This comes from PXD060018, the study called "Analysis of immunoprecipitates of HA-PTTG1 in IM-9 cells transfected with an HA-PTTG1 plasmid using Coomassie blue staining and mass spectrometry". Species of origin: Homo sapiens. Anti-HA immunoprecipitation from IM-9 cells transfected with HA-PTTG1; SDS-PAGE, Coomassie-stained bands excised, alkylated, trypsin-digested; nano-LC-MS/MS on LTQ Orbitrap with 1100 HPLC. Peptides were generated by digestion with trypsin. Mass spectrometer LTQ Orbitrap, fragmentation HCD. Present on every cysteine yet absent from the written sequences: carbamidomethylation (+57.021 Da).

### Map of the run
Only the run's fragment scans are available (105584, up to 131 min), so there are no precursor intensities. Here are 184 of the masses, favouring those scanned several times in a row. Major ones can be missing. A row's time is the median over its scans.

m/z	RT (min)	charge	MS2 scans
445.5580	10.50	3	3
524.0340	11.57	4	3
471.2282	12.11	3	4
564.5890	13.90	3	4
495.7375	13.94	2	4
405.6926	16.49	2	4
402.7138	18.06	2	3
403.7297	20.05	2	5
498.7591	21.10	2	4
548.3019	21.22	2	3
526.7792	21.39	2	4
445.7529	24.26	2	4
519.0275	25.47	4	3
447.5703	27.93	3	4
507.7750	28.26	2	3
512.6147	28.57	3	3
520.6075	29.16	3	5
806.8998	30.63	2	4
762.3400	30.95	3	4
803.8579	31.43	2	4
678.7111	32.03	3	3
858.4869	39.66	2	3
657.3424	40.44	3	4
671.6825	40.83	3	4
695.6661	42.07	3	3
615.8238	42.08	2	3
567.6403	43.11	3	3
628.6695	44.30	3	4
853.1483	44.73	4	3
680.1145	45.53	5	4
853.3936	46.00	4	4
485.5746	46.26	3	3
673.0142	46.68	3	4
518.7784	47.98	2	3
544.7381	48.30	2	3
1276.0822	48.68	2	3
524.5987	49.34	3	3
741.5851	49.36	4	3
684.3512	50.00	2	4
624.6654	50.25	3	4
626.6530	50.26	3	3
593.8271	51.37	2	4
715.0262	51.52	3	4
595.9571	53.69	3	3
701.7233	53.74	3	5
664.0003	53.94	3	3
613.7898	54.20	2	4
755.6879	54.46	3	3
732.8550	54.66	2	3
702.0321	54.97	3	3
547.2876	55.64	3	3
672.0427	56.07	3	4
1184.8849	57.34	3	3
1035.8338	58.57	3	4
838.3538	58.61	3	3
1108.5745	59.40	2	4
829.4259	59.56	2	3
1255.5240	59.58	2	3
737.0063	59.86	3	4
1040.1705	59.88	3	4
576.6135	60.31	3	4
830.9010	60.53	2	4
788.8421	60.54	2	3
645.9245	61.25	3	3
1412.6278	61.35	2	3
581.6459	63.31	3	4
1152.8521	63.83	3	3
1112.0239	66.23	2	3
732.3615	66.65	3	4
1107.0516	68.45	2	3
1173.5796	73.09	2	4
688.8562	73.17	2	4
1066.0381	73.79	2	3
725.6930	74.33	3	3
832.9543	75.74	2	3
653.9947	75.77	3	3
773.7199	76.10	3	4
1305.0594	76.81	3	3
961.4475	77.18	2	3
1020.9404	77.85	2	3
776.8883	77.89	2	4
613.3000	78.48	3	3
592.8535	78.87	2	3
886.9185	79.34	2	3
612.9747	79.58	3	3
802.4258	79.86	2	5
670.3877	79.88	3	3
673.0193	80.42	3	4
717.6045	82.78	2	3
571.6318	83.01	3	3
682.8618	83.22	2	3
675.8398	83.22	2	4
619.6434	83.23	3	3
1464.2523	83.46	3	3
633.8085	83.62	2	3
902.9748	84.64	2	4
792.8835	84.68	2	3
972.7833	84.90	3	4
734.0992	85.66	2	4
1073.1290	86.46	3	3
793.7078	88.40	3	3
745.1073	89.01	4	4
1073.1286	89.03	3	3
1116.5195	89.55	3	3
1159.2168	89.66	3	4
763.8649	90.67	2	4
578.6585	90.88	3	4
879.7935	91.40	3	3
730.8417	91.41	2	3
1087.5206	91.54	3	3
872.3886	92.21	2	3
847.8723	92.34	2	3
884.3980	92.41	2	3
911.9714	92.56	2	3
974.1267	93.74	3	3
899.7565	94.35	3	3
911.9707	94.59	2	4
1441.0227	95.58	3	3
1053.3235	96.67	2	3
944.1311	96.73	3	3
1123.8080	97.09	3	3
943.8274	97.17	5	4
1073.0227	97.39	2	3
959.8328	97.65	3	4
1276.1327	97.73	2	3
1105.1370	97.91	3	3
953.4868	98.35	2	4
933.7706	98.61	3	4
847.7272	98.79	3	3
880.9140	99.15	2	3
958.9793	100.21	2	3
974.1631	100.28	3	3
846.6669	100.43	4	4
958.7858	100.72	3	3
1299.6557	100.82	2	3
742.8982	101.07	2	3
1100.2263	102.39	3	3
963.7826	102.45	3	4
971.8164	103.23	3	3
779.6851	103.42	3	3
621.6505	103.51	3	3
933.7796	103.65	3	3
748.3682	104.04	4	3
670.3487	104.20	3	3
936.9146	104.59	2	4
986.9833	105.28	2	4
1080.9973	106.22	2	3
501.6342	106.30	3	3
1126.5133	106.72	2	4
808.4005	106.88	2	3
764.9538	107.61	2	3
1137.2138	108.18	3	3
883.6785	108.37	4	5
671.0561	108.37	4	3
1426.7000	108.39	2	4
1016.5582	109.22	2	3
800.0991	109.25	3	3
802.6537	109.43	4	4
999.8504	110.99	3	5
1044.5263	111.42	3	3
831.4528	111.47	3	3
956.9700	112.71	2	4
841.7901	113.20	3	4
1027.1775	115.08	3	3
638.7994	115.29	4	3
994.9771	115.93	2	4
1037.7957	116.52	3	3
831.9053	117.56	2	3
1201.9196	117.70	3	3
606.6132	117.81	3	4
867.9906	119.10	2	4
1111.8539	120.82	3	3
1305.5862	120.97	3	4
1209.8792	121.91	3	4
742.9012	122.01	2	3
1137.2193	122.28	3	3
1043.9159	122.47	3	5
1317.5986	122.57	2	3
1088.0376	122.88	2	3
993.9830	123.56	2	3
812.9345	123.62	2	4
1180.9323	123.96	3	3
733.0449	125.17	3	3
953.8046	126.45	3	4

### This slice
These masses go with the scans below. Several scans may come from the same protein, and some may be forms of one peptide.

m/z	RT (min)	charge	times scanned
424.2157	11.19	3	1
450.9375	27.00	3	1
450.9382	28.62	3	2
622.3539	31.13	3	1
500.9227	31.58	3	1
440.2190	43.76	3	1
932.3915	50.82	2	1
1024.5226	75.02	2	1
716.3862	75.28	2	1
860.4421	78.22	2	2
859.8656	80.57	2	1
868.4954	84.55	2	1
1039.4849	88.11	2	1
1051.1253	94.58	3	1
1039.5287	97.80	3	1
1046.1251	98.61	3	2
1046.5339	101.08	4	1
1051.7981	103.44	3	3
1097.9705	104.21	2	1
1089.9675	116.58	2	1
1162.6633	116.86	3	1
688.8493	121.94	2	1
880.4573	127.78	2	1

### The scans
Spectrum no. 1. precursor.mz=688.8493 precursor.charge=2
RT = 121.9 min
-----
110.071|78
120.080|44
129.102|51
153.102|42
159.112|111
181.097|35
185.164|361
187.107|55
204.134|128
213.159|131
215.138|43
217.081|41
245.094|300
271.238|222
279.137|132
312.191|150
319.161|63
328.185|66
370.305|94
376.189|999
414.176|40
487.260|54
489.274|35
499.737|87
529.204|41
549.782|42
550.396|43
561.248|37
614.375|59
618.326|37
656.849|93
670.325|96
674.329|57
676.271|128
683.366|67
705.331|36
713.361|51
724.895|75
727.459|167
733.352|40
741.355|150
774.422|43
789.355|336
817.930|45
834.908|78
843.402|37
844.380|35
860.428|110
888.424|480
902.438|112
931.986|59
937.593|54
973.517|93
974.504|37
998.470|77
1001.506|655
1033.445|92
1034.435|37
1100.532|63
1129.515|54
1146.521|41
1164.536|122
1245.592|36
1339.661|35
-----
Call: VLDFEHFLPM[+15.9949]L
Confidence: confident, 99%
Alternative assignments: nothing close
From: Myosin light polypeptide 6 (MYL6, P60660)
Ions assigned: imm(H) = 110.071 | imm(F) = 120.080 | a2 = 185.164 | b2 = 213.159 | y2-CH4SO = 215.138 | int. PM[+15.9949] = 245.094 | y2 = 279.137 | y3-CH4SO = 312.191 | b3 = 328.185 | y3 = 376.189 | int. FEH = 414.176 | y4 = 489.274 | int. DFEH = 529.204 | b9++ = 549.782 | int. FEHF = 561.248 | prec-CH4SO++ = 656.849 | a6 = 713.361 | b6 = 741.355 | a7 = 860.428 | b7 = 888.424 | y7 = 902.438 | a8 = 973.517 | b8 = 1001.506 | y9-CH4SO = 1100.532 | y9-H2O = 1146.521 | y9 = 1164.536 | b10 = 1245.592

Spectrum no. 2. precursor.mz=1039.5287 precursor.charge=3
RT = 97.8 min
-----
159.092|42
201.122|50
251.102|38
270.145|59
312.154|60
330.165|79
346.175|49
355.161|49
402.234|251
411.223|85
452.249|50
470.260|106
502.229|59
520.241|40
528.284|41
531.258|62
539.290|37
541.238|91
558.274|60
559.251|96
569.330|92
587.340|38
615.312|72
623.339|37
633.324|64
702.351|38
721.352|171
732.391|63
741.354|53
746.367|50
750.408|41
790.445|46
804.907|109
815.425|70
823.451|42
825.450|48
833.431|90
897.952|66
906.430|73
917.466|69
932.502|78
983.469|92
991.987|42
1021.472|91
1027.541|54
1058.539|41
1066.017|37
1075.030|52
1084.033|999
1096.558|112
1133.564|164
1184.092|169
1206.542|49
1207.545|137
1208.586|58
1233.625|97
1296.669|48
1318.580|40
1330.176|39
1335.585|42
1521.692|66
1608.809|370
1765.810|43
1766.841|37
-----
Call: YSLSSLVTVPSSTWPSQTVICNVAHPASK
Confidence: confident, 99%
Alternative assignments: nothing close
Ions assigned: imm(W) = 159.092 | int. SL = 201.122 | b2 = 251.102 | b3-H2O = 346.175 | y4 = 402.234 | b5-H2O = 520.241 | y5 = 539.290 | int. PSSTW = 559.251 | b6-H2O = 633.324 | b7-H2O = 732.391 | b7 = 750.408 | y15++ = 804.907 | b8-H2O = 833.431 | y16++ = 897.952 | b9-H2O = 932.502 | y9 = 983.469 | y18++ = 991.987 | y20-H2O++ = 1075.030 | y20++ = 1084.033 | y10 = 1096.558 | y21++ = 1133.564 | y22++ = 1184.092 | y23++ = 1233.625 | y12 = 1296.669 | y15 = 1608.809

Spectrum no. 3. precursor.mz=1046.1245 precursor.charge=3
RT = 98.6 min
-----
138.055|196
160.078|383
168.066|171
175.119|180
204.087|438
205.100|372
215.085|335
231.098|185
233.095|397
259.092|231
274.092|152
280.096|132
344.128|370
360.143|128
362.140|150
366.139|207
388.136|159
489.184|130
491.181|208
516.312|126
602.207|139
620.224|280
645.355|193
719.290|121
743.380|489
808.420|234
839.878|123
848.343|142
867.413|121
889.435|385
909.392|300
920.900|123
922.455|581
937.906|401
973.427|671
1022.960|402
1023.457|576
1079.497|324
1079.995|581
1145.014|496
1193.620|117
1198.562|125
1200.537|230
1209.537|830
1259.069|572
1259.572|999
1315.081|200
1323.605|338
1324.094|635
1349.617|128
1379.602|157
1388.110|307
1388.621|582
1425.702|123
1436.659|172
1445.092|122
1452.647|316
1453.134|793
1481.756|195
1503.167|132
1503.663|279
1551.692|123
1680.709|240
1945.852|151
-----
Call: MTEEEVEMLVAGHEDSN[-17.0265]GCINYEELVR
Confidence: likely, 70%
Alternative assignments: something unlisted (unlikely, 30%)
From: a variant or close relative of Myosin light polypeptide 6 (MYL6, P60660), if the peptide is right
Ions assigned: y1 = 175.119 | a2 = 205.100 | b2-H2O = 215.085 | int. TE = 231.098 | b2 = 233.095 | int. EE = 259.092 | b3-H2O = 344.128 | int. TEE = 360.143 | b3 = 362.140 | int. EEE = 388.136 | int. TEEE = 489.184 | b4 = 491.181 | y4 = 516.312 | b5-H2O = 602.207 | b5 = 620.224 | y5 = 645.355 | b6 = 719.290 | y6 = 808.420 | b7 = 848.343 | y15++ = 909.392 | y7 = 922.455 | y16++ = 937.906 | y17++ = 973.427 | y18++ = 1022.960 | y18++ iso1 = 1023.457 | y19++ = 1079.497 | y19++ iso1 = 1079.995 | y20++ = 1145.014 | y21-H2O++ = 1200.537 | y21++ = 1209.537 | y22++ = 1259.069 | y22++ iso1 = 1259.572 | y23-NH3++ = 1315.081 | y23++ = 1323.605 | y11 = 1349.617 | y24-NH3++ = 1379.602 | y24++ = 1388.110 | y24++ iso1 = 1388.621 | y12 = 1436.659 | y25++ = 1452.647 | y26++ = 1503.167 | y26++ iso1 = 1503.663 | y13 = 1551.692 | y14 = 1680.709 | y17 = 1945.852

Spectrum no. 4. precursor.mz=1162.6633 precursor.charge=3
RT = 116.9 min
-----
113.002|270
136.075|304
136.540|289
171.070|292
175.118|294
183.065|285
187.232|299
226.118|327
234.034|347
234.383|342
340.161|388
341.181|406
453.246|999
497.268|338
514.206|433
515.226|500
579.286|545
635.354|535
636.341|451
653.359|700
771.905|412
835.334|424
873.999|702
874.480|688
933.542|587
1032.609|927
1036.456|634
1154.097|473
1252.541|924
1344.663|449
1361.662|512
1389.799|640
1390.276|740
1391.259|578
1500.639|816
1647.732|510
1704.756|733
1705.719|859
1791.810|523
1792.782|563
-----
Call: not identified

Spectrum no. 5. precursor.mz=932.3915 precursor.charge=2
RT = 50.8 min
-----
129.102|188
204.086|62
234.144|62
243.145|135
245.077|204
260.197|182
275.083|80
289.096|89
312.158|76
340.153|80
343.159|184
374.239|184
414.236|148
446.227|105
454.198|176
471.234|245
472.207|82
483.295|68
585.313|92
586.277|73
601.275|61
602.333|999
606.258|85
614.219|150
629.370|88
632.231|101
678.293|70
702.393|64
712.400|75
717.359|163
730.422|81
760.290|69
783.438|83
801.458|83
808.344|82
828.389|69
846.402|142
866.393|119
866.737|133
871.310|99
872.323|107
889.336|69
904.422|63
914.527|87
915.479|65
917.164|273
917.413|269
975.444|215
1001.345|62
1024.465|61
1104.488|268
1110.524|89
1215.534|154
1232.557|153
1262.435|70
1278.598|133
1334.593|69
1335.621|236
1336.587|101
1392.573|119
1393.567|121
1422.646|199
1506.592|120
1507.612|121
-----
Call: EDLNCQEEEDPMNKL
Confidence: confident, 99%
Alternative assignments: nothing close
From: Eukaryotic translation initiation factor 3 subunit G (EIF3G, O75821)
Ions assigned: int. NK = 243.145 | b2 = 245.077 | y2 = 260.197 | int. CQ = 289.096 | b3-H2O = 340.153 | int. DLN = 343.159 | y3 = 374.239 | b4-H2O = 454.198 | b4 = 472.207 | y5-NH3 = 585.313 | y5 = 602.333 | b5-H2O = 614.219 | b5 = 632.231 | y6 = 717.359 | b6 = 760.290 | y7-H2O = 828.389 | y7 = 846.402 | b7 = 889.336 | y8 = 975.444 | b8-NH3 = 1001.345 | y9 = 1104.488 | y10 = 1232.557 | b10 = 1262.435 | y11 = 1392.573 | y11 iso1 = 1393.567

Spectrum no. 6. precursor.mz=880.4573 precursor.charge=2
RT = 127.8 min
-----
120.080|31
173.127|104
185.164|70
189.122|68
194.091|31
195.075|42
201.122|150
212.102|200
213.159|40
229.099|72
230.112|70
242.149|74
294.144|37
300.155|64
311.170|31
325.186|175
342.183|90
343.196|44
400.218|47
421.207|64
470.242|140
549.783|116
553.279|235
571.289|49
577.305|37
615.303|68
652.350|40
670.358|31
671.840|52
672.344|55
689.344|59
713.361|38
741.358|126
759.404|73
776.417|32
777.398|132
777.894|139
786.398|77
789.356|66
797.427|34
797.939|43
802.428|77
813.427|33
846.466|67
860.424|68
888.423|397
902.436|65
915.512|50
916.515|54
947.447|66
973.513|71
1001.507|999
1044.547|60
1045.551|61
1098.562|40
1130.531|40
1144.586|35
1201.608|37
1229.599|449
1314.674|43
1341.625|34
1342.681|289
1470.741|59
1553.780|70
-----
Relative to scan 1, this peptide measures about 383.22 Da heavier. Shared peaks include that scan's b2, b6, b7, b8 and b9++. Shifted by that mass: that scan's y3 to 759.404 (y7 here).
Call: VLDFEHFLPMLQTVA
Confidence: confident, 99%
Alternative assignments: nothing close
From: Myosin light polypeptide 6 (MYL6, P60660)
Ions assigned: imm(F) = 120.080 | int. TV-CO = 173.127 | a2 = 185.164 | y2 = 189.122 | int. TV = 201.122 | int. QT-H2O = 212.102 | b2 = 213.159 | int. PM = 229.099 | int. QT = 230.112 | int. LQ = 242.149 | int. LQT-H2O = 325.186 | int. LPM = 342.183 | int. LQT = 343.196 | y4-H2O = 400.218 | int. PMLQ = 470.242 | b9++ = 549.783 | int. PMLQT = 571.289 | b10++ = 615.303 | int. PMLQTV = 670.358 | b11++ = 671.840 | b11++ iso1 = 672.344 | a6 = 713.361 | b6 = 741.358 | y7 = 759.404 | b13-H2O++ = 777.398 | b13-H2O++ iso1 = 777.894 | b13++ = 786.398 | a7 = 860.424 | b7 = 888.423 | a8 = 973.513 | b8 = 1001.507 | b9 = 1098.562 | a10 = 1201.608 | b10 = 1229.599 | b11 = 1342.681 | b12 = 1470.741 | b13-H2O = 1553.780

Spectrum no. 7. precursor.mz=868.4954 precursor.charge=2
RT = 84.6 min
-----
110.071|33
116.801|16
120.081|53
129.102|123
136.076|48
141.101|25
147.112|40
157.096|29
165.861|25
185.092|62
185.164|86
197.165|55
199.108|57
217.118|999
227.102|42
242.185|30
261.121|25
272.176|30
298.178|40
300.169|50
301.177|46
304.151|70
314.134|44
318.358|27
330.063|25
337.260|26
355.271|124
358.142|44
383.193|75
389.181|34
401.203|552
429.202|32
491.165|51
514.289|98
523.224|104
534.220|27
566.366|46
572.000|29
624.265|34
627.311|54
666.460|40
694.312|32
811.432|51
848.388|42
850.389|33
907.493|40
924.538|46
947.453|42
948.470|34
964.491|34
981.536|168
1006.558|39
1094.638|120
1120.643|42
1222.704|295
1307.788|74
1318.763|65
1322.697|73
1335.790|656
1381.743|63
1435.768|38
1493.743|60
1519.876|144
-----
Call: KIIPTLEEGLQLPSPT
Confidence: confident, 99%
Alternative assignments: nothing close
From: Heterogeneous nuclear ribonucleoprotein K (HNRNPK, P61978)
Ions assigned: int. PS-CO = 157.096 | int. PS = 185.092 | y2-H2O = 199.108 | y2 = 217.118 | b2 = 242.185 | int. LPS = 298.178 | y3 = 304.151 | b3-H2O = 337.260 | b3 = 355.271 | y4-H2O = 383.193 | y4 = 401.203 | int. LEEG = 429.202 | y5 = 514.289 | b6 = 666.460 | b8 = 924.538 | b10 = 1094.638 | b11 = 1222.704 | a12 = 1307.788 | b12-NH3 = 1318.763 | b12 = 1335.790 | y13 = 1381.743 | b14 = 1519.876

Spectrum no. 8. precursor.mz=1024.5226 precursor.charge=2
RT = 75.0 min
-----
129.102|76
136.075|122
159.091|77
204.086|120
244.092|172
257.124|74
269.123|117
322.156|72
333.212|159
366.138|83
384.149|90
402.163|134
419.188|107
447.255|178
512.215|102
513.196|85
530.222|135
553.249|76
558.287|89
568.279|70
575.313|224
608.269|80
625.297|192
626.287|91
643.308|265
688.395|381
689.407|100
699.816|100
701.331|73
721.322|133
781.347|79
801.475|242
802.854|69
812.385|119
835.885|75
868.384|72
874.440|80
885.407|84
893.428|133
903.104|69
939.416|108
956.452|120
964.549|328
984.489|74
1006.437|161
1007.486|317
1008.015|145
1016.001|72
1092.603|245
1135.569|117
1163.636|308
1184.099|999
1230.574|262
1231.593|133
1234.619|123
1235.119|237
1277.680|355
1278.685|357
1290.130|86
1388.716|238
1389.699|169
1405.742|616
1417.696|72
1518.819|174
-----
Call: GTQDQIQNAQYLLQNSVK
Confidence: confident, 99%
Alternative assignments: nothing close
From: Heterogeneous nuclear ribonucleoprotein K (HNRNPK, P61978)
Ions assigned: y1-H2O = 129.102 | imm(Y) = 136.075 | int. QD = 244.092 | b3-H2O = 269.123 | y3 = 333.212 | b4-H2O = 384.149 | b4 = 402.163 | y4 = 447.255 | b5-H2O = 512.215 | b5-NH3 = 513.196 | b5 = 530.222 | y5-NH3 = 558.287 | y5 = 575.313 | b6-H2O = 625.297 | b6-NH3 = 626.287 | b6 = 643.308 | y6 = 688.395 | y7 = 801.475 | b8-NH3 = 868.384 | b8 = 885.407 | b9-NH3 = 939.416 | b9 = 956.452 | y8 = 964.549 | prec-NH3++ = 1016.001 | y9 = 1092.603 | y10 = 1163.636 | y11 = 1277.680 | y11 iso1 = 1278.685 | y12-NH3 = 1388.716 | y12 = 1405.742 | y13 = 1518.819

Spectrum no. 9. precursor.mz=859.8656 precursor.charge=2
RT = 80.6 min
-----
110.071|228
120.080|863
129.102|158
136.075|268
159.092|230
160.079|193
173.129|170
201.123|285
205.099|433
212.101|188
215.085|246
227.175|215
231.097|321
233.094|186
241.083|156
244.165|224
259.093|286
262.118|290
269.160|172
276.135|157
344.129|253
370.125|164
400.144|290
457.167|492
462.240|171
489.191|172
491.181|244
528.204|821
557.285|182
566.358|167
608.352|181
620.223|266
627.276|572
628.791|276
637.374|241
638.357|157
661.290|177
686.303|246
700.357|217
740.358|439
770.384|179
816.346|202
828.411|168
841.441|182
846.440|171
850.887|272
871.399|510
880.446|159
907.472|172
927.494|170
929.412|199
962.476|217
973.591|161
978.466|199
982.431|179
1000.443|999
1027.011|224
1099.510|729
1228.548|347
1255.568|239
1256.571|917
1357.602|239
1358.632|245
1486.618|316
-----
Call: MTEEEVEMLVAGHED
Confidence: confident, 99%
Alternative assignments: nothing close
From: Myosin light polypeptide 6 (MYL6, P60660)
Ions assigned: imm(H) = 110.071 | a2 = 205.099 | b2-H2O = 215.085 | int. TE = 231.097 | b2 = 233.094 | int. EE-H2O = 241.083 | int. EE = 259.093 | b3-H2O = 344.129 | y3 = 400.144 | y4 = 457.167 | b4 = 491.181 | y5 = 528.204 | b5 = 620.223 | y6 = 627.276 | y7 = 740.358 | y8 = 871.399 | y9-H2O = 982.431 | y9 = 1000.443 | y10 = 1099.510 | y11 = 1228.548 | y12 = 1357.602 | y13 = 1486.618

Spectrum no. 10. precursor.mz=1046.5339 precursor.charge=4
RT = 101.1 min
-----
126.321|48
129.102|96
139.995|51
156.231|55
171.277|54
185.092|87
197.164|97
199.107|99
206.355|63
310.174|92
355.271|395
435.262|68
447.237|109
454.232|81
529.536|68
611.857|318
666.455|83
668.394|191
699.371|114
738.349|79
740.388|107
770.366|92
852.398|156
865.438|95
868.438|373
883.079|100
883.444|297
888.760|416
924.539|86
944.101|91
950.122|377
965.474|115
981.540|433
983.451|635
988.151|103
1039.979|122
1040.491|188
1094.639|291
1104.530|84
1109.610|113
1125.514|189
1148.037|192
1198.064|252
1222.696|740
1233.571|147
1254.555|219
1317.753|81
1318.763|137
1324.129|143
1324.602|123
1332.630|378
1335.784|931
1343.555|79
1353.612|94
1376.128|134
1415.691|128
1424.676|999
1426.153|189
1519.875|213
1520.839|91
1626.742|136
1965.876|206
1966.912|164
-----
Against scan 7, this peptide measures about 2447.13 Da heavier. The peaks in common include that scan's b3, b6, b8, b10, b11, b12 and b14.
Call: KIIPTLEEGLQLPSPTATSQLPLESDAVECLNYQHYK
Confidence: confident, 99%
Alternative assignments: nothing close
From: Heterogeneous nuclear ribonucleoprotein K (HNRNPK, P61978)
Ions assigned: y1-H2O = 129.102 | int. PS = 185.092 | int. PT = 199.107 | y2 = 310.174 | b3 = 355.271 | y3 = 447.237 | b11++ = 611.857 | b6 = 666.455 | b12++ = 668.394 | y5 = 738.349 | y6 = 852.398 | y23+++ = 888.760 | b8 = 924.539 | y25+++ = 950.122 | y7 = 965.474 | y16++ = 983.451 | y17++ = 1039.979 | b10 = 1094.639 | b21++ = 1109.610 | y8 = 1125.514 | y20++ = 1198.064 | b11 = 1222.696 | y21++ = 1233.571 | y9 = 1254.555 | b12-H2O = 1317.753 | b12-NH3 = 1318.763 | y23-NH3++ = 1324.129 | y23++ = 1332.630 | b12 = 1335.784 | y10 = 1353.612 | y24++ = 1376.128 | y25-H2O++ = 1415.691 | y11 = 1424.676 | b14 = 1519.875 | y13 = 1626.742 | y16 = 1965.876

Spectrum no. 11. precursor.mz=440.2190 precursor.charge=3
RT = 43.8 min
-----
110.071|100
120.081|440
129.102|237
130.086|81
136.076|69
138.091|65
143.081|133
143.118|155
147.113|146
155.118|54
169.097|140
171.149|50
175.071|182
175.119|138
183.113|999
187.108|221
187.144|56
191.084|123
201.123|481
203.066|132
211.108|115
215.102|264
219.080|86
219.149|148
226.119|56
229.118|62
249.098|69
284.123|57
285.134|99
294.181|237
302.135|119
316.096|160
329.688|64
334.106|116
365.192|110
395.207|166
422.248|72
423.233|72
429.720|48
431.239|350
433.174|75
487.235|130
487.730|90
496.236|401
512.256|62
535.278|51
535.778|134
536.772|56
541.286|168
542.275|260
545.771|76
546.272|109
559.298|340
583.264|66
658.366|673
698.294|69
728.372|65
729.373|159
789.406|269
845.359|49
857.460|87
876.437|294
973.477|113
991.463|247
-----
Call: EVVDSMVQHFK
Confidence: confident, 99%
Alternative assignments: nothing close
From: Protein argonaute-3 (AGO3, Q9H9G7)
Ions assigned: imm(H) = 110.071 | imm(F) = 120.081 | y1-H2O = 129.102 | y1-NH3 = 130.086 | y1 = 147.113 | int. DS-CO = 175.071 | int. VD-CO = 187.108 | int. SM-CO = 191.084 | a2 = 201.123 | int. DS = 203.066 | b2-H2O = 211.108 | int. VD = 215.102 | int. SM = 219.080 | b2 = 229.118 | int. VDS-H2O = 284.123 | int. HF = 285.134 | y2 = 294.181 | int. VDS = 302.135 | int. DSM-H2O = 316.096 | y5++ = 329.688 | int. DSM = 334.106 | int. VQH = 365.192 | y6++ = 395.207 | y7-H2O++ = 429.720 | y3 = 431.239 | int. VDSM = 433.174 | y8-H2O++ = 487.235 | y8++ = 496.236 | y4-H2O = 541.286 | y4-NH3 = 542.275 | y9++ = 545.771 | y4 = 559.298 | y5 = 658.366 | y6 = 789.406 | y7 = 876.437 | y8 = 991.463

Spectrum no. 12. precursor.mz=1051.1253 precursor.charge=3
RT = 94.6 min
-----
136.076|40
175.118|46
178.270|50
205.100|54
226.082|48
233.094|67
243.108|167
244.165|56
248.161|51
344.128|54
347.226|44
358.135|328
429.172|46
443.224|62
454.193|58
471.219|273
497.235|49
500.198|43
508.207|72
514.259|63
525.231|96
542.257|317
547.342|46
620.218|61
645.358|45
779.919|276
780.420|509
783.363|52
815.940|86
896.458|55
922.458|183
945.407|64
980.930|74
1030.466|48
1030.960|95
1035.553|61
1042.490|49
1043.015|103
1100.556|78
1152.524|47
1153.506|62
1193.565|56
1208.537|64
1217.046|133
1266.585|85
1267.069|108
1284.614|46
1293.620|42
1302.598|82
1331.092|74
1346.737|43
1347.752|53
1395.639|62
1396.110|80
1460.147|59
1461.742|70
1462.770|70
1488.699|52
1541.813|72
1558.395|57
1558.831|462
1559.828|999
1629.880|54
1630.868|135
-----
Call: MTEEEVEMLVAGH[+15.9949]E[-18.0106]DSNGCINYEELVR
Confidence: unlikely, 35%
Alternative assignments: something unlisted (likely, 65%)
From: a variant or close relative of Myosin light polypeptide 6 (MYL6, P60660), if the peptide is right
Ions assigned: imm(Y) = 136.076 | y1 = 175.118 | a2 = 205.100 | b2 = 233.094 | b3-H2O = 344.128 | b5 = 620.218 | y5 = 645.358 | y7 = 922.458 | y16++ = 945.407 | y17++ = 980.930 | y18++ = 1030.466 | y18++ iso1 = 1030.960 | y8 = 1035.553 | y20++ = 1152.524 | y21-NH3++ = 1208.537 | y21++ = 1217.046 | y22++ = 1266.585 | y23++ = 1331.092 | y24++ = 1395.639 | y25++ = 1460.147

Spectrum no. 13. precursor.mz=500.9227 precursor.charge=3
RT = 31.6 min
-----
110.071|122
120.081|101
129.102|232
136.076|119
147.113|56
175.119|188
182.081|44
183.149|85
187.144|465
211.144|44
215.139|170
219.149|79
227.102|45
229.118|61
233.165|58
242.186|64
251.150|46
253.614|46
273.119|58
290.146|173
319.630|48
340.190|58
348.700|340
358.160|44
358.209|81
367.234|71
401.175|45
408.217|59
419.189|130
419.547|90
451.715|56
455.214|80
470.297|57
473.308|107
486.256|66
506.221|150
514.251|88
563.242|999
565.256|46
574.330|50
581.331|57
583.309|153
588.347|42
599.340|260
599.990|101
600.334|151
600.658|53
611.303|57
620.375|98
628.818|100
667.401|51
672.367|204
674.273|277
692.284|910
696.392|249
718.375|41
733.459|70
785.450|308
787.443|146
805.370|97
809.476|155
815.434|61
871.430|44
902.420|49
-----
Call: IKIDEPLEGSEDR
Confidence: confident, 99%
Alternative assignments: nothing close
From: Heterogeneous nuclear ribonucleoprotein K (HNRNPK, P61978)
Ions assigned: y1 = 175.119 | int. PL-CO = 183.149 | int. PL = 211.144 | int. EP = 227.102 | int. ID = 229.118 | b2 = 242.186 | y4++ = 253.614 | y2-NH3 = 273.119 | y2 = 290.146 | b6-NH3++ = 340.190 | b6++ = 348.700 | int. IDE = 358.160 | y3-H2O = 401.175 | y3 = 419.189 | y8++ = 451.715 | int. IDEP = 455.214 | b4 = 470.297 | int. KIDE = 486.256 | y4 = 506.221 | y5 = 563.242 | b5-H2O = 581.331 | b5 = 599.340 | y6-H2O = 674.273 | y6 = 692.284 | b6 = 696.392 | y7 = 805.370 | b7 = 809.476 | y8 = 902.420

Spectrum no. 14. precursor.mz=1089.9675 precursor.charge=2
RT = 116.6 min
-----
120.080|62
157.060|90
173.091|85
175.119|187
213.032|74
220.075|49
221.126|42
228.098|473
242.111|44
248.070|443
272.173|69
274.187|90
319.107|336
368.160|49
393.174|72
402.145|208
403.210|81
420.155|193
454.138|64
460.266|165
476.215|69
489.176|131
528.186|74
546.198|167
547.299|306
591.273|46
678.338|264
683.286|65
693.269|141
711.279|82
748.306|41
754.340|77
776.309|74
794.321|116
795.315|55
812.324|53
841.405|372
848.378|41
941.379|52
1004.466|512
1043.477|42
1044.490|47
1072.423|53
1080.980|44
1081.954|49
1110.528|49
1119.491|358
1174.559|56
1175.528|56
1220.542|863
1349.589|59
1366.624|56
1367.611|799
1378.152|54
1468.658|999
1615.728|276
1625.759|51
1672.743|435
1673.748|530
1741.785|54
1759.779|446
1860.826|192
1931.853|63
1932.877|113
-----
Call: SCATSGFTFTDYYMSWVR
Confidence: confident, 99%
Alternative assignments: nothing close
Ions assigned: imm(F) = 120.080 | int. AT = 173.091 | y1 = 175.119 | a2 = 220.075 | b2 = 248.070 | y2 = 274.187 | b3 = 319.107 | int. TSGF = 393.174 | b4-H2O = 402.145 | b4 = 420.155 | y3 = 460.266 | b5-H2O = 489.176 | b6-H2O = 546.198 | y4 = 547.299 | y5 = 678.338 | a7 = 683.286 | b7-H2O = 693.269 | b7 = 711.279 | b8-H2O = 794.321 | b8 = 812.324 | y6 = 841.405 | b9-H2O = 941.379 | y7 = 1004.466 | y8 = 1119.491 | y9 = 1220.542 | y10-H2O = 1349.589 | y10 = 1367.611 | y11 = 1468.658 | y12 = 1615.728 | y13 = 1672.743 | y13 iso1 = 1673.748 | y14 = 1759.779 | y15 = 1860.826 | y16 = 1931.853

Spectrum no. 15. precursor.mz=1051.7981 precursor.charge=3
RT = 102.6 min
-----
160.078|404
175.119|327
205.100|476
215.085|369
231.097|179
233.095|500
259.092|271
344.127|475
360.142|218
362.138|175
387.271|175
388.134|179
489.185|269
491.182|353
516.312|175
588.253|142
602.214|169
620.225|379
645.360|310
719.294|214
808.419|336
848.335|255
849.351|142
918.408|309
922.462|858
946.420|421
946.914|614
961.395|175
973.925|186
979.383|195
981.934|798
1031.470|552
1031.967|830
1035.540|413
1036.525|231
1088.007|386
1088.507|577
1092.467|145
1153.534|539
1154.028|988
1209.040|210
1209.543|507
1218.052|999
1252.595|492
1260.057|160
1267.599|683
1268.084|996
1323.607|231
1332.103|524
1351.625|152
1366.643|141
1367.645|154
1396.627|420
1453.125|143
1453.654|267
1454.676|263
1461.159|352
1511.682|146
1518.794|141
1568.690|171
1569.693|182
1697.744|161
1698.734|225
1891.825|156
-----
Compared with scan 9, this peptide measures about 1434.66 Da heavier. Recurring here: scan 9's b2, b4 and b5. Shifted by that mass: that scan's y4 to 1891.825 (y16 here).
Call: MTEEEVEMLVAGHEDSNGCINYEELVR
Confidence: confident, 99%
Alternative assignments: nothing close
From: a variant or close relative of Myosin light polypeptide 6 (MYL6, P60660)
Ions assigned: y1 = 175.119 | a2 = 205.100 | b2-H2O = 215.085 | int. TE = 231.097 | b2 = 233.095 | int. EE = 259.092 | b3-H2O = 344.127 | int. TEE = 360.142 | b3 = 362.138 | y3 = 387.271 | int. EEE = 388.134 | int. TEEE = 489.185 | b4 = 491.182 | y4 = 516.312 | b5-H2O = 602.214 | b5 = 620.225 | y5 = 645.360 | b6 = 719.294 | y6 = 808.419 | b7 = 848.335 | y7 = 922.462 | y16++ = 946.420 | y16++ iso1 = 946.914 | b8 = 979.383 | y17++ = 981.934 | y18++ = 1031.470 | y18++ iso1 = 1031.967 | y8 = 1035.540 | y19++ = 1088.007 | y19++ iso1 = 1088.507 | b9 = 1092.467 | y20++ = 1153.534 | y20++ iso1 = 1154.028 | y21-H2O++ = 1209.040 | y21-NH3++ = 1209.543 | y21++ = 1218.052 | y10 = 1252.595 | y22++ = 1267.599 | y23-NH3++ = 1323.607 | y23++ = 1332.103 | y11 = 1366.643 | y11 iso1 = 1367.645 | y24++ = 1396.627 | y12 = 1453.654 | y25++ = 1461.159 | y26++ = 1511.682 | y13 = 1568.690 | y13 iso1 = 1569.693 | y14 = 1697.744 | y14 iso1 = 1698.734 | y16 = 1891.825

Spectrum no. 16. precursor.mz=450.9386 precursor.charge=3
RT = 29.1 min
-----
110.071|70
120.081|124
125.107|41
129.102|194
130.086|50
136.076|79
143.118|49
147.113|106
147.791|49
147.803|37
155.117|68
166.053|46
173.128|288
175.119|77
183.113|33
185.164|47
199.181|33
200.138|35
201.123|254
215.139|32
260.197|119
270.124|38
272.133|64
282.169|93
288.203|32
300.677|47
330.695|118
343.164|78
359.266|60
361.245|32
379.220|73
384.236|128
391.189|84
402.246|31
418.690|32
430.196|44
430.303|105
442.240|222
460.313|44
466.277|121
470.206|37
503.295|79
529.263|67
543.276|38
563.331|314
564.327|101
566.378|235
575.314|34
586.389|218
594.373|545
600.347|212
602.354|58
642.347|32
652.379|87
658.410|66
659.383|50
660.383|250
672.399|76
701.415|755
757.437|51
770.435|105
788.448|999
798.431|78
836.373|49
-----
Call: RNLPLPPPPPPR
Confidence: confident, 99%
Alternative assignments: nothing close
From: Heterogeneous nuclear ribonucleoprotein K (HNRNPK, P61978)
Ions assigned: y1 = 175.119 | y5++ = 282.169 | y6++ = 330.695 | y7++ = 379.220 | b3 = 384.236 | y4 = 466.277 | y5 = 563.331 | a5 = 566.378 | b5 = 594.373 | y6 = 660.383 | y7 = 757.437

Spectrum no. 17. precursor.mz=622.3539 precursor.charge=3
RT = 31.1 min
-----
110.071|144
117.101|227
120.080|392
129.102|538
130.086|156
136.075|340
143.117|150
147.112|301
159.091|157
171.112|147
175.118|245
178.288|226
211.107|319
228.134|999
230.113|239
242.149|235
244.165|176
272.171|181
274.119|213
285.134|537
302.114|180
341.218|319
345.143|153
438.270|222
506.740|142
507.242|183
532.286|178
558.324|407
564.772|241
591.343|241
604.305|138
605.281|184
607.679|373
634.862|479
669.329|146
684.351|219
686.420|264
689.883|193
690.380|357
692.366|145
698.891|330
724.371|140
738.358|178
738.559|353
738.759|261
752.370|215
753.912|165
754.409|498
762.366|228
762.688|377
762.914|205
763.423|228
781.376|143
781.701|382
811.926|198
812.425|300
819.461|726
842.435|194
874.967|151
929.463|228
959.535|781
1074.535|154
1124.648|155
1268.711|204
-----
Call: VQLQQSGPELVKPGASVK
Confidence: confident, 99%
Alternative assignments: nothing close
Ions assigned: y1-H2O = 129.102 | y1-NH3 = 130.086 | y1 = 147.112 | b2-NH3 = 211.107 | b2 = 228.134 | b3 = 341.218 | y6 = 558.324 | y12++ = 591.343 | y13++ = 634.862 | y7 = 686.420 | y14-H2O++ = 689.883 | y14-NH3++ = 690.380 | y14++ = 698.891 | b7-NH3 = 724.371 | y15-H2O++ = 753.912 | y15-NH3++ = 754.409 | y15++ = 762.914 | y15++ iso1 = 763.423 | y16++ = 819.461 | y17-NH3++ = 874.967 | y11 = 1124.648 | y13 = 1268.711

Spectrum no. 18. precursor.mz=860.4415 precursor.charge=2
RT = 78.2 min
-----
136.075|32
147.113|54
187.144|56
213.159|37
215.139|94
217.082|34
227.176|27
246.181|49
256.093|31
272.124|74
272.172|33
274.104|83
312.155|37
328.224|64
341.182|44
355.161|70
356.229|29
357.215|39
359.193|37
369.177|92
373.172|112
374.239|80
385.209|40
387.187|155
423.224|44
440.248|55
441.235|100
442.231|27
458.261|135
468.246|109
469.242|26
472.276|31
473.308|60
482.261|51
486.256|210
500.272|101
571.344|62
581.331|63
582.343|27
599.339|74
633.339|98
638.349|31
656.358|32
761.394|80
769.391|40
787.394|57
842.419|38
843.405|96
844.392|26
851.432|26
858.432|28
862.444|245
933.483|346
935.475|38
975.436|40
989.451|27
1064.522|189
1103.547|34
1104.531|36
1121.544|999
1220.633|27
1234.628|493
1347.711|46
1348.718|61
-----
Call: VGDTLLGMATQCVQVK
Confidence: confident, 99%
Alternative assignments: nothing close
From: Protein argonaute-3 (AGO3, Q9H9G7) (or a close relative)
Ions assigned: y1 = 147.113 | int. TL-CO = 187.144 | int. TL = 215.139 | int. DT = 217.082 | int. LL = 227.176 | y2 = 246.181 | int. GDT-H2O = 256.093 | b3 = 272.124 | int. GDT = 274.104 | int. TLL = 328.224 | b4-H2O = 355.161 | y3-H2O = 356.229 | y3-NH3 = 357.215 | b4 = 373.172 | y3 = 374.239 | int. GDTL = 387.187 | a5 = 458.261 | b5-H2O = 468.246 | y4 = 473.308 | b5 = 486.256 | a6 = 571.344 | b6-H2O = 581.331 | b6 = 599.339 | y5 = 633.339 | b7-H2O = 638.349 | b7 = 656.358 | y6 = 761.394 | b8-H2O = 769.391 | b8 = 787.394 | prec-H2O++ = 851.432 | b9 = 858.432 | y7 = 862.444 | y8 = 933.483 | y9 = 1064.522 | y10 = 1121.544 | y11 = 1234.628 | y12 = 1347.711 | y12 iso1 = 1348.718

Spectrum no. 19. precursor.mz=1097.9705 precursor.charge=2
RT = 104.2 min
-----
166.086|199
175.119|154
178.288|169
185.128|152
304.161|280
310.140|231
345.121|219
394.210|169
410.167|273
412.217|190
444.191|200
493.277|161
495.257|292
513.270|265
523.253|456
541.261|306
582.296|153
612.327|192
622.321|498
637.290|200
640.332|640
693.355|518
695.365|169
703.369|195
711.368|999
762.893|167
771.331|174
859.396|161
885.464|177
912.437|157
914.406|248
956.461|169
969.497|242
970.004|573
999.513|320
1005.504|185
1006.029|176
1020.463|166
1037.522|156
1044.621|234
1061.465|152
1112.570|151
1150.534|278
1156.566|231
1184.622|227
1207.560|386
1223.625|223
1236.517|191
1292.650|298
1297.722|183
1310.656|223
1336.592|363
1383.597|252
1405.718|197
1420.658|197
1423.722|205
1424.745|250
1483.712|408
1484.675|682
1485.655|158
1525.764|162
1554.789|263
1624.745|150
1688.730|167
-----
Call: SCATSGFTFTDYYM[+15.9949]SWVR
Confidence: possible, 40%
Alternative assignments: something unlisted (possible, 60%)
Ions assigned: y1 = 175.119 | y7-CH4SO = 956.461 | y7 = 1020.463 | y9 = 1236.517 | y10 = 1383.597 | y11-CH4SO = 1420.658 | y11 = 1484.675 | y13-CH4SO = 1624.745 | y13 = 1688.730

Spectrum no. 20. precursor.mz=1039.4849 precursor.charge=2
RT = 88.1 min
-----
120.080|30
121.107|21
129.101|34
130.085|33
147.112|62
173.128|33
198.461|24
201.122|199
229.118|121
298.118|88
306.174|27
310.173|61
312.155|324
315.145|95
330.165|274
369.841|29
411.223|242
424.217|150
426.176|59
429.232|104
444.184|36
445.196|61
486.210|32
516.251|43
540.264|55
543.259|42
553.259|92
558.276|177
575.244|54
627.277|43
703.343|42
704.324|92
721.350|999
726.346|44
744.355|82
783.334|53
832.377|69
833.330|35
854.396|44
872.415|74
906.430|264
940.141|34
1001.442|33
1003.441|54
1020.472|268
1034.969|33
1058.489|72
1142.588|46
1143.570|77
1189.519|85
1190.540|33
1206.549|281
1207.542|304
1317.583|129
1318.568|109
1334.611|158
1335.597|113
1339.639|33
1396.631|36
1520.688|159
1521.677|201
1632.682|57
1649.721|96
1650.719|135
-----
Call: DITVEWQWNGQPAENYK
Confidence: confident, 99%
Alternative assignments: nothing close
Ions assigned: y1-H2O = 129.101 | y1-NH3 = 130.085 | y1 = 147.112 | a2 = 201.122 | b2 = 229.118 | y2 = 310.173 | b3-H2O = 312.155 | int. WQ = 315.145 | b3 = 330.165 | b4-H2O = 411.223 | y3 = 424.217 | int. EWQ-H2O = 426.176 | b4 = 429.232 | int. EWQ = 444.184 | int. QWNG = 486.210 | b5-H2O = 540.264 | y4 = 553.259 | b5 = 558.276 | int. PAENY = 575.244 | y6-H2O = 703.343 | y6-NH3 = 704.324 | y6 = 721.350 | b6-H2O = 726.346 | b6 = 744.355 | y7-NH3 = 832.377 | b7-H2O = 854.396 | b7 = 872.415 | y8 = 906.430 | y9-NH3 = 1003.441 | y9 = 1020.472 | b8 = 1058.489 | y10-NH3 = 1189.519 | y10 = 1206.549 | y11-NH3 = 1317.583 | y11 = 1334.611 | y12 = 1520.688 | y13 = 1649.721 | y13 iso1 = 1650.719

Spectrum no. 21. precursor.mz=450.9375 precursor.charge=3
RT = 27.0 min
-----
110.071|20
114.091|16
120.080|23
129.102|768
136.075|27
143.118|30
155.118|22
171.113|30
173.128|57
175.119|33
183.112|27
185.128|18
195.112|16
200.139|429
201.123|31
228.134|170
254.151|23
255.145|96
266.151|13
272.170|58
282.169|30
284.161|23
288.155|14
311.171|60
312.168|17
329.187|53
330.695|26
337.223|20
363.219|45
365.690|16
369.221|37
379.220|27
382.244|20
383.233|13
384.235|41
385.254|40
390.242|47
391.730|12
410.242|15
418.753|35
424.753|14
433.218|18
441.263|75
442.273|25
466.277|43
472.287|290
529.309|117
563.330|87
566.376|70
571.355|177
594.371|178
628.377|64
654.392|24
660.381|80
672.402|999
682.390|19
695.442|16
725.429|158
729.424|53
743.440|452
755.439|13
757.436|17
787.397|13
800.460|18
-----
The same precursor as scan 16, but 2 min earlier. Shared peaks include that scan's y1, y4, y5, y5++, y6, y6++, y7 and y7++.
Call: RNLPLPPPPPPR
Confidence: probable, 90%
Alternative assignments: nothing close
From: Heterogeneous nuclear ribonucleoprotein K (HNRNPK, P61978)
Ions assigned: y1 = 175.119 | y2-NH3 = 255.145 | y2 = 272.170 | y5++ = 282.169 | y6++ = 330.695 | y3 = 369.221 | y7++ = 379.220 | b3 = 384.235 | y4 = 466.277 | y5 = 563.330 | a5 = 566.376 | b5 = 594.371 | y6 = 660.381 | y7 = 757.436

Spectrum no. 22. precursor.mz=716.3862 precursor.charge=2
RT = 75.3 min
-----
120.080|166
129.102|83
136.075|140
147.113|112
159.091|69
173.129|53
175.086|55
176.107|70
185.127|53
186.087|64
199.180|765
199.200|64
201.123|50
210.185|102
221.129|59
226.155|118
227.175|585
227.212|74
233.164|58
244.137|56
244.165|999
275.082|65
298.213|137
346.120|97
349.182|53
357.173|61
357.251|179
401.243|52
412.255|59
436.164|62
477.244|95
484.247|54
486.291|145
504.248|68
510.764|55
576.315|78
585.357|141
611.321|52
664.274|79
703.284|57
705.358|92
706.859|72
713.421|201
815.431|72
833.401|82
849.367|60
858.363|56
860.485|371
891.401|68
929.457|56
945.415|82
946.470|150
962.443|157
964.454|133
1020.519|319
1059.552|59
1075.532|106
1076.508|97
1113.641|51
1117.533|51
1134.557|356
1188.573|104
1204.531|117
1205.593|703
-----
Call: LLANCFQVEIPK
Confidence: confident, 99%
Alternative assignments: nothing close
From: Protein argonaute-3 (AGO3, Q9H9G7)
Ions assigned: imm(F) = 120.080 | y1-H2O = 129.102 | y1 = 147.113 | int. LA = 185.127 | int. AN = 186.087 | a2 = 199.180 | y2-H2O = 226.155 | b2 = 227.175 | y2 = 244.165 | int. NC = 275.082 | b3 = 298.213 | int. ANC = 346.120 | y3 = 357.251 | b4 = 412.255 | int. CFQ = 436.164 | y4 = 486.291 | int. FQVE = 504.248 | y8++ = 510.764 | y5 = 585.357 | y6 = 713.421 | y7 = 860.485 | b8-NH3 = 929.457 | b8 = 946.470 | y8 = 1020.519 | b9 = 1075.532 | y9-NH3 = 1117.533 | y9 = 1134.557 | y10-NH3 = 1188.573 | y10 = 1205.593

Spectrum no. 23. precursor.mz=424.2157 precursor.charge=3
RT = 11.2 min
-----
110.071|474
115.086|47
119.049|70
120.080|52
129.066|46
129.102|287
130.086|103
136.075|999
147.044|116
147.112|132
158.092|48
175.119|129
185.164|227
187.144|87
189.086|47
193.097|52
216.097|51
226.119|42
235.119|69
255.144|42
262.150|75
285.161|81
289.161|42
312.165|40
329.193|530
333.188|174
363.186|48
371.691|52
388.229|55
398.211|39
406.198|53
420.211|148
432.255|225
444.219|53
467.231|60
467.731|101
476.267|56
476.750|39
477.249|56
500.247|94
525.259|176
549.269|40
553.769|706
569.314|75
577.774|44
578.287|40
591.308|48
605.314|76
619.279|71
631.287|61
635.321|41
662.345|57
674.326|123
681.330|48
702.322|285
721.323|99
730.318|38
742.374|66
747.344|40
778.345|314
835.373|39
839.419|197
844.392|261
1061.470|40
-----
Call: VRDEMAHVTGR
Confidence: confident, 99%
Alternative assignments: nothing close
From: Protein argonaute-3 (AGO3, Q9H9G7)
Ions assigned: imm(H) = 110.071 | b2-NH3++ = 120.080 | y1-NH3 = 158.092 | y1 = 175.119 | y5++ = 285.161 | y6-NH3++ = 312.165 | y3 = 333.188 | y4 = 432.255 | b4 = 500.247 | y5 = 569.314 | y10-NH3++ = 577.774 | b5 = 631.287 | a6 = 674.326 | b6 = 702.322

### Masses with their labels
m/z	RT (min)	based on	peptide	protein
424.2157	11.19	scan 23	VRDEMAHVTGR	AGO3
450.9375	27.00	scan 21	RNLPLPPPPPPR	HNRNPK
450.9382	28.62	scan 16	RNLPLPPPPPPR	HNRNPK
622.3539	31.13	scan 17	VQLQQSGPELVKPGASVK	-
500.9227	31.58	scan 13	IKIDEPLEGSEDR	HNRNPK
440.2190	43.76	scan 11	EVVDSMVQHFK	AGO3
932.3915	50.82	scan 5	EDLNCQEEEDPMNKL	EIF3G
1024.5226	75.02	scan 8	GTQDQIQNAQYLLQNSVK	HNRNPK
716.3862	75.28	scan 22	LLANCFQVEIPK	AGO3
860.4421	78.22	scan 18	VGDTLLGMATQCVQVK	AGO3 (or a close relative)
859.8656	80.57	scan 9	MTEEEVEMLVAGHED	MYL6
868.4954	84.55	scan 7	KIIPTLEEGLQLPSPT	HNRNPK
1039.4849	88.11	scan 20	DITVEWQWNGQPAENYK	-
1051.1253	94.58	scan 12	MTEEEVEMLVAGH[+15.9949]E[-18.0106]DSNGCINYEELVR (only a guess)	a variant or close relative of MYL6, if the peptide is right
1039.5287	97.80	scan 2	YSLSSLVTVPSSTWPSQTVICNVAHPASK	-
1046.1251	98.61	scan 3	MTEEEVEMLVAGHEDSN[-17.0265]GCINYEELVR (uncertain)	a variant or close relative of MYL6, if the peptide is right
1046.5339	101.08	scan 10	KIIPTLEEGLQLPSPTATSQLPLESDAVECLNYQHYK	HNRNPK
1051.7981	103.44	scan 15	MTEEEVEMLVAGHEDSNGCINYEELVR	a variant or close relative of MYL6
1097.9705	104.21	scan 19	SCATSGFTFTDYYM[+15.9949]SWVR (only a guess)	-
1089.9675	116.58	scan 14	SCATSGFTFTDYYMSWVR	-
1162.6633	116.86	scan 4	no label	-
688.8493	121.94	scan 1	VLDFEHFLPM[+15.9949]L	MYL6
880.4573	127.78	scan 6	VLDFEHFLPMLQTVA	MYL6

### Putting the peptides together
- Scans 1, 6, 9 and 15: 4 peptides of Myosin light polypeptide 6 (MYL6, P60660) or of its close relatives. Scans 3 and 12 may belong here too.
- Scans 7, 8, 10, 13, 16 and 21: 5 peptides of Heterogeneous nuclear ribonucleoprotein K (HNRNPK, P61978). These scans cover residues 103-139, 305-316, 421-433 and 439-456 of its 463 residues.
- Scans 11, 18, 22 and 23: 4 peptides of Protein argonaute-3 (AGO3, Q9H9G7). These scans cover residues 32-43, 65-75, 402-412 and 536-551 of its 860 residues. 1 of the peptides could also come from a close relative.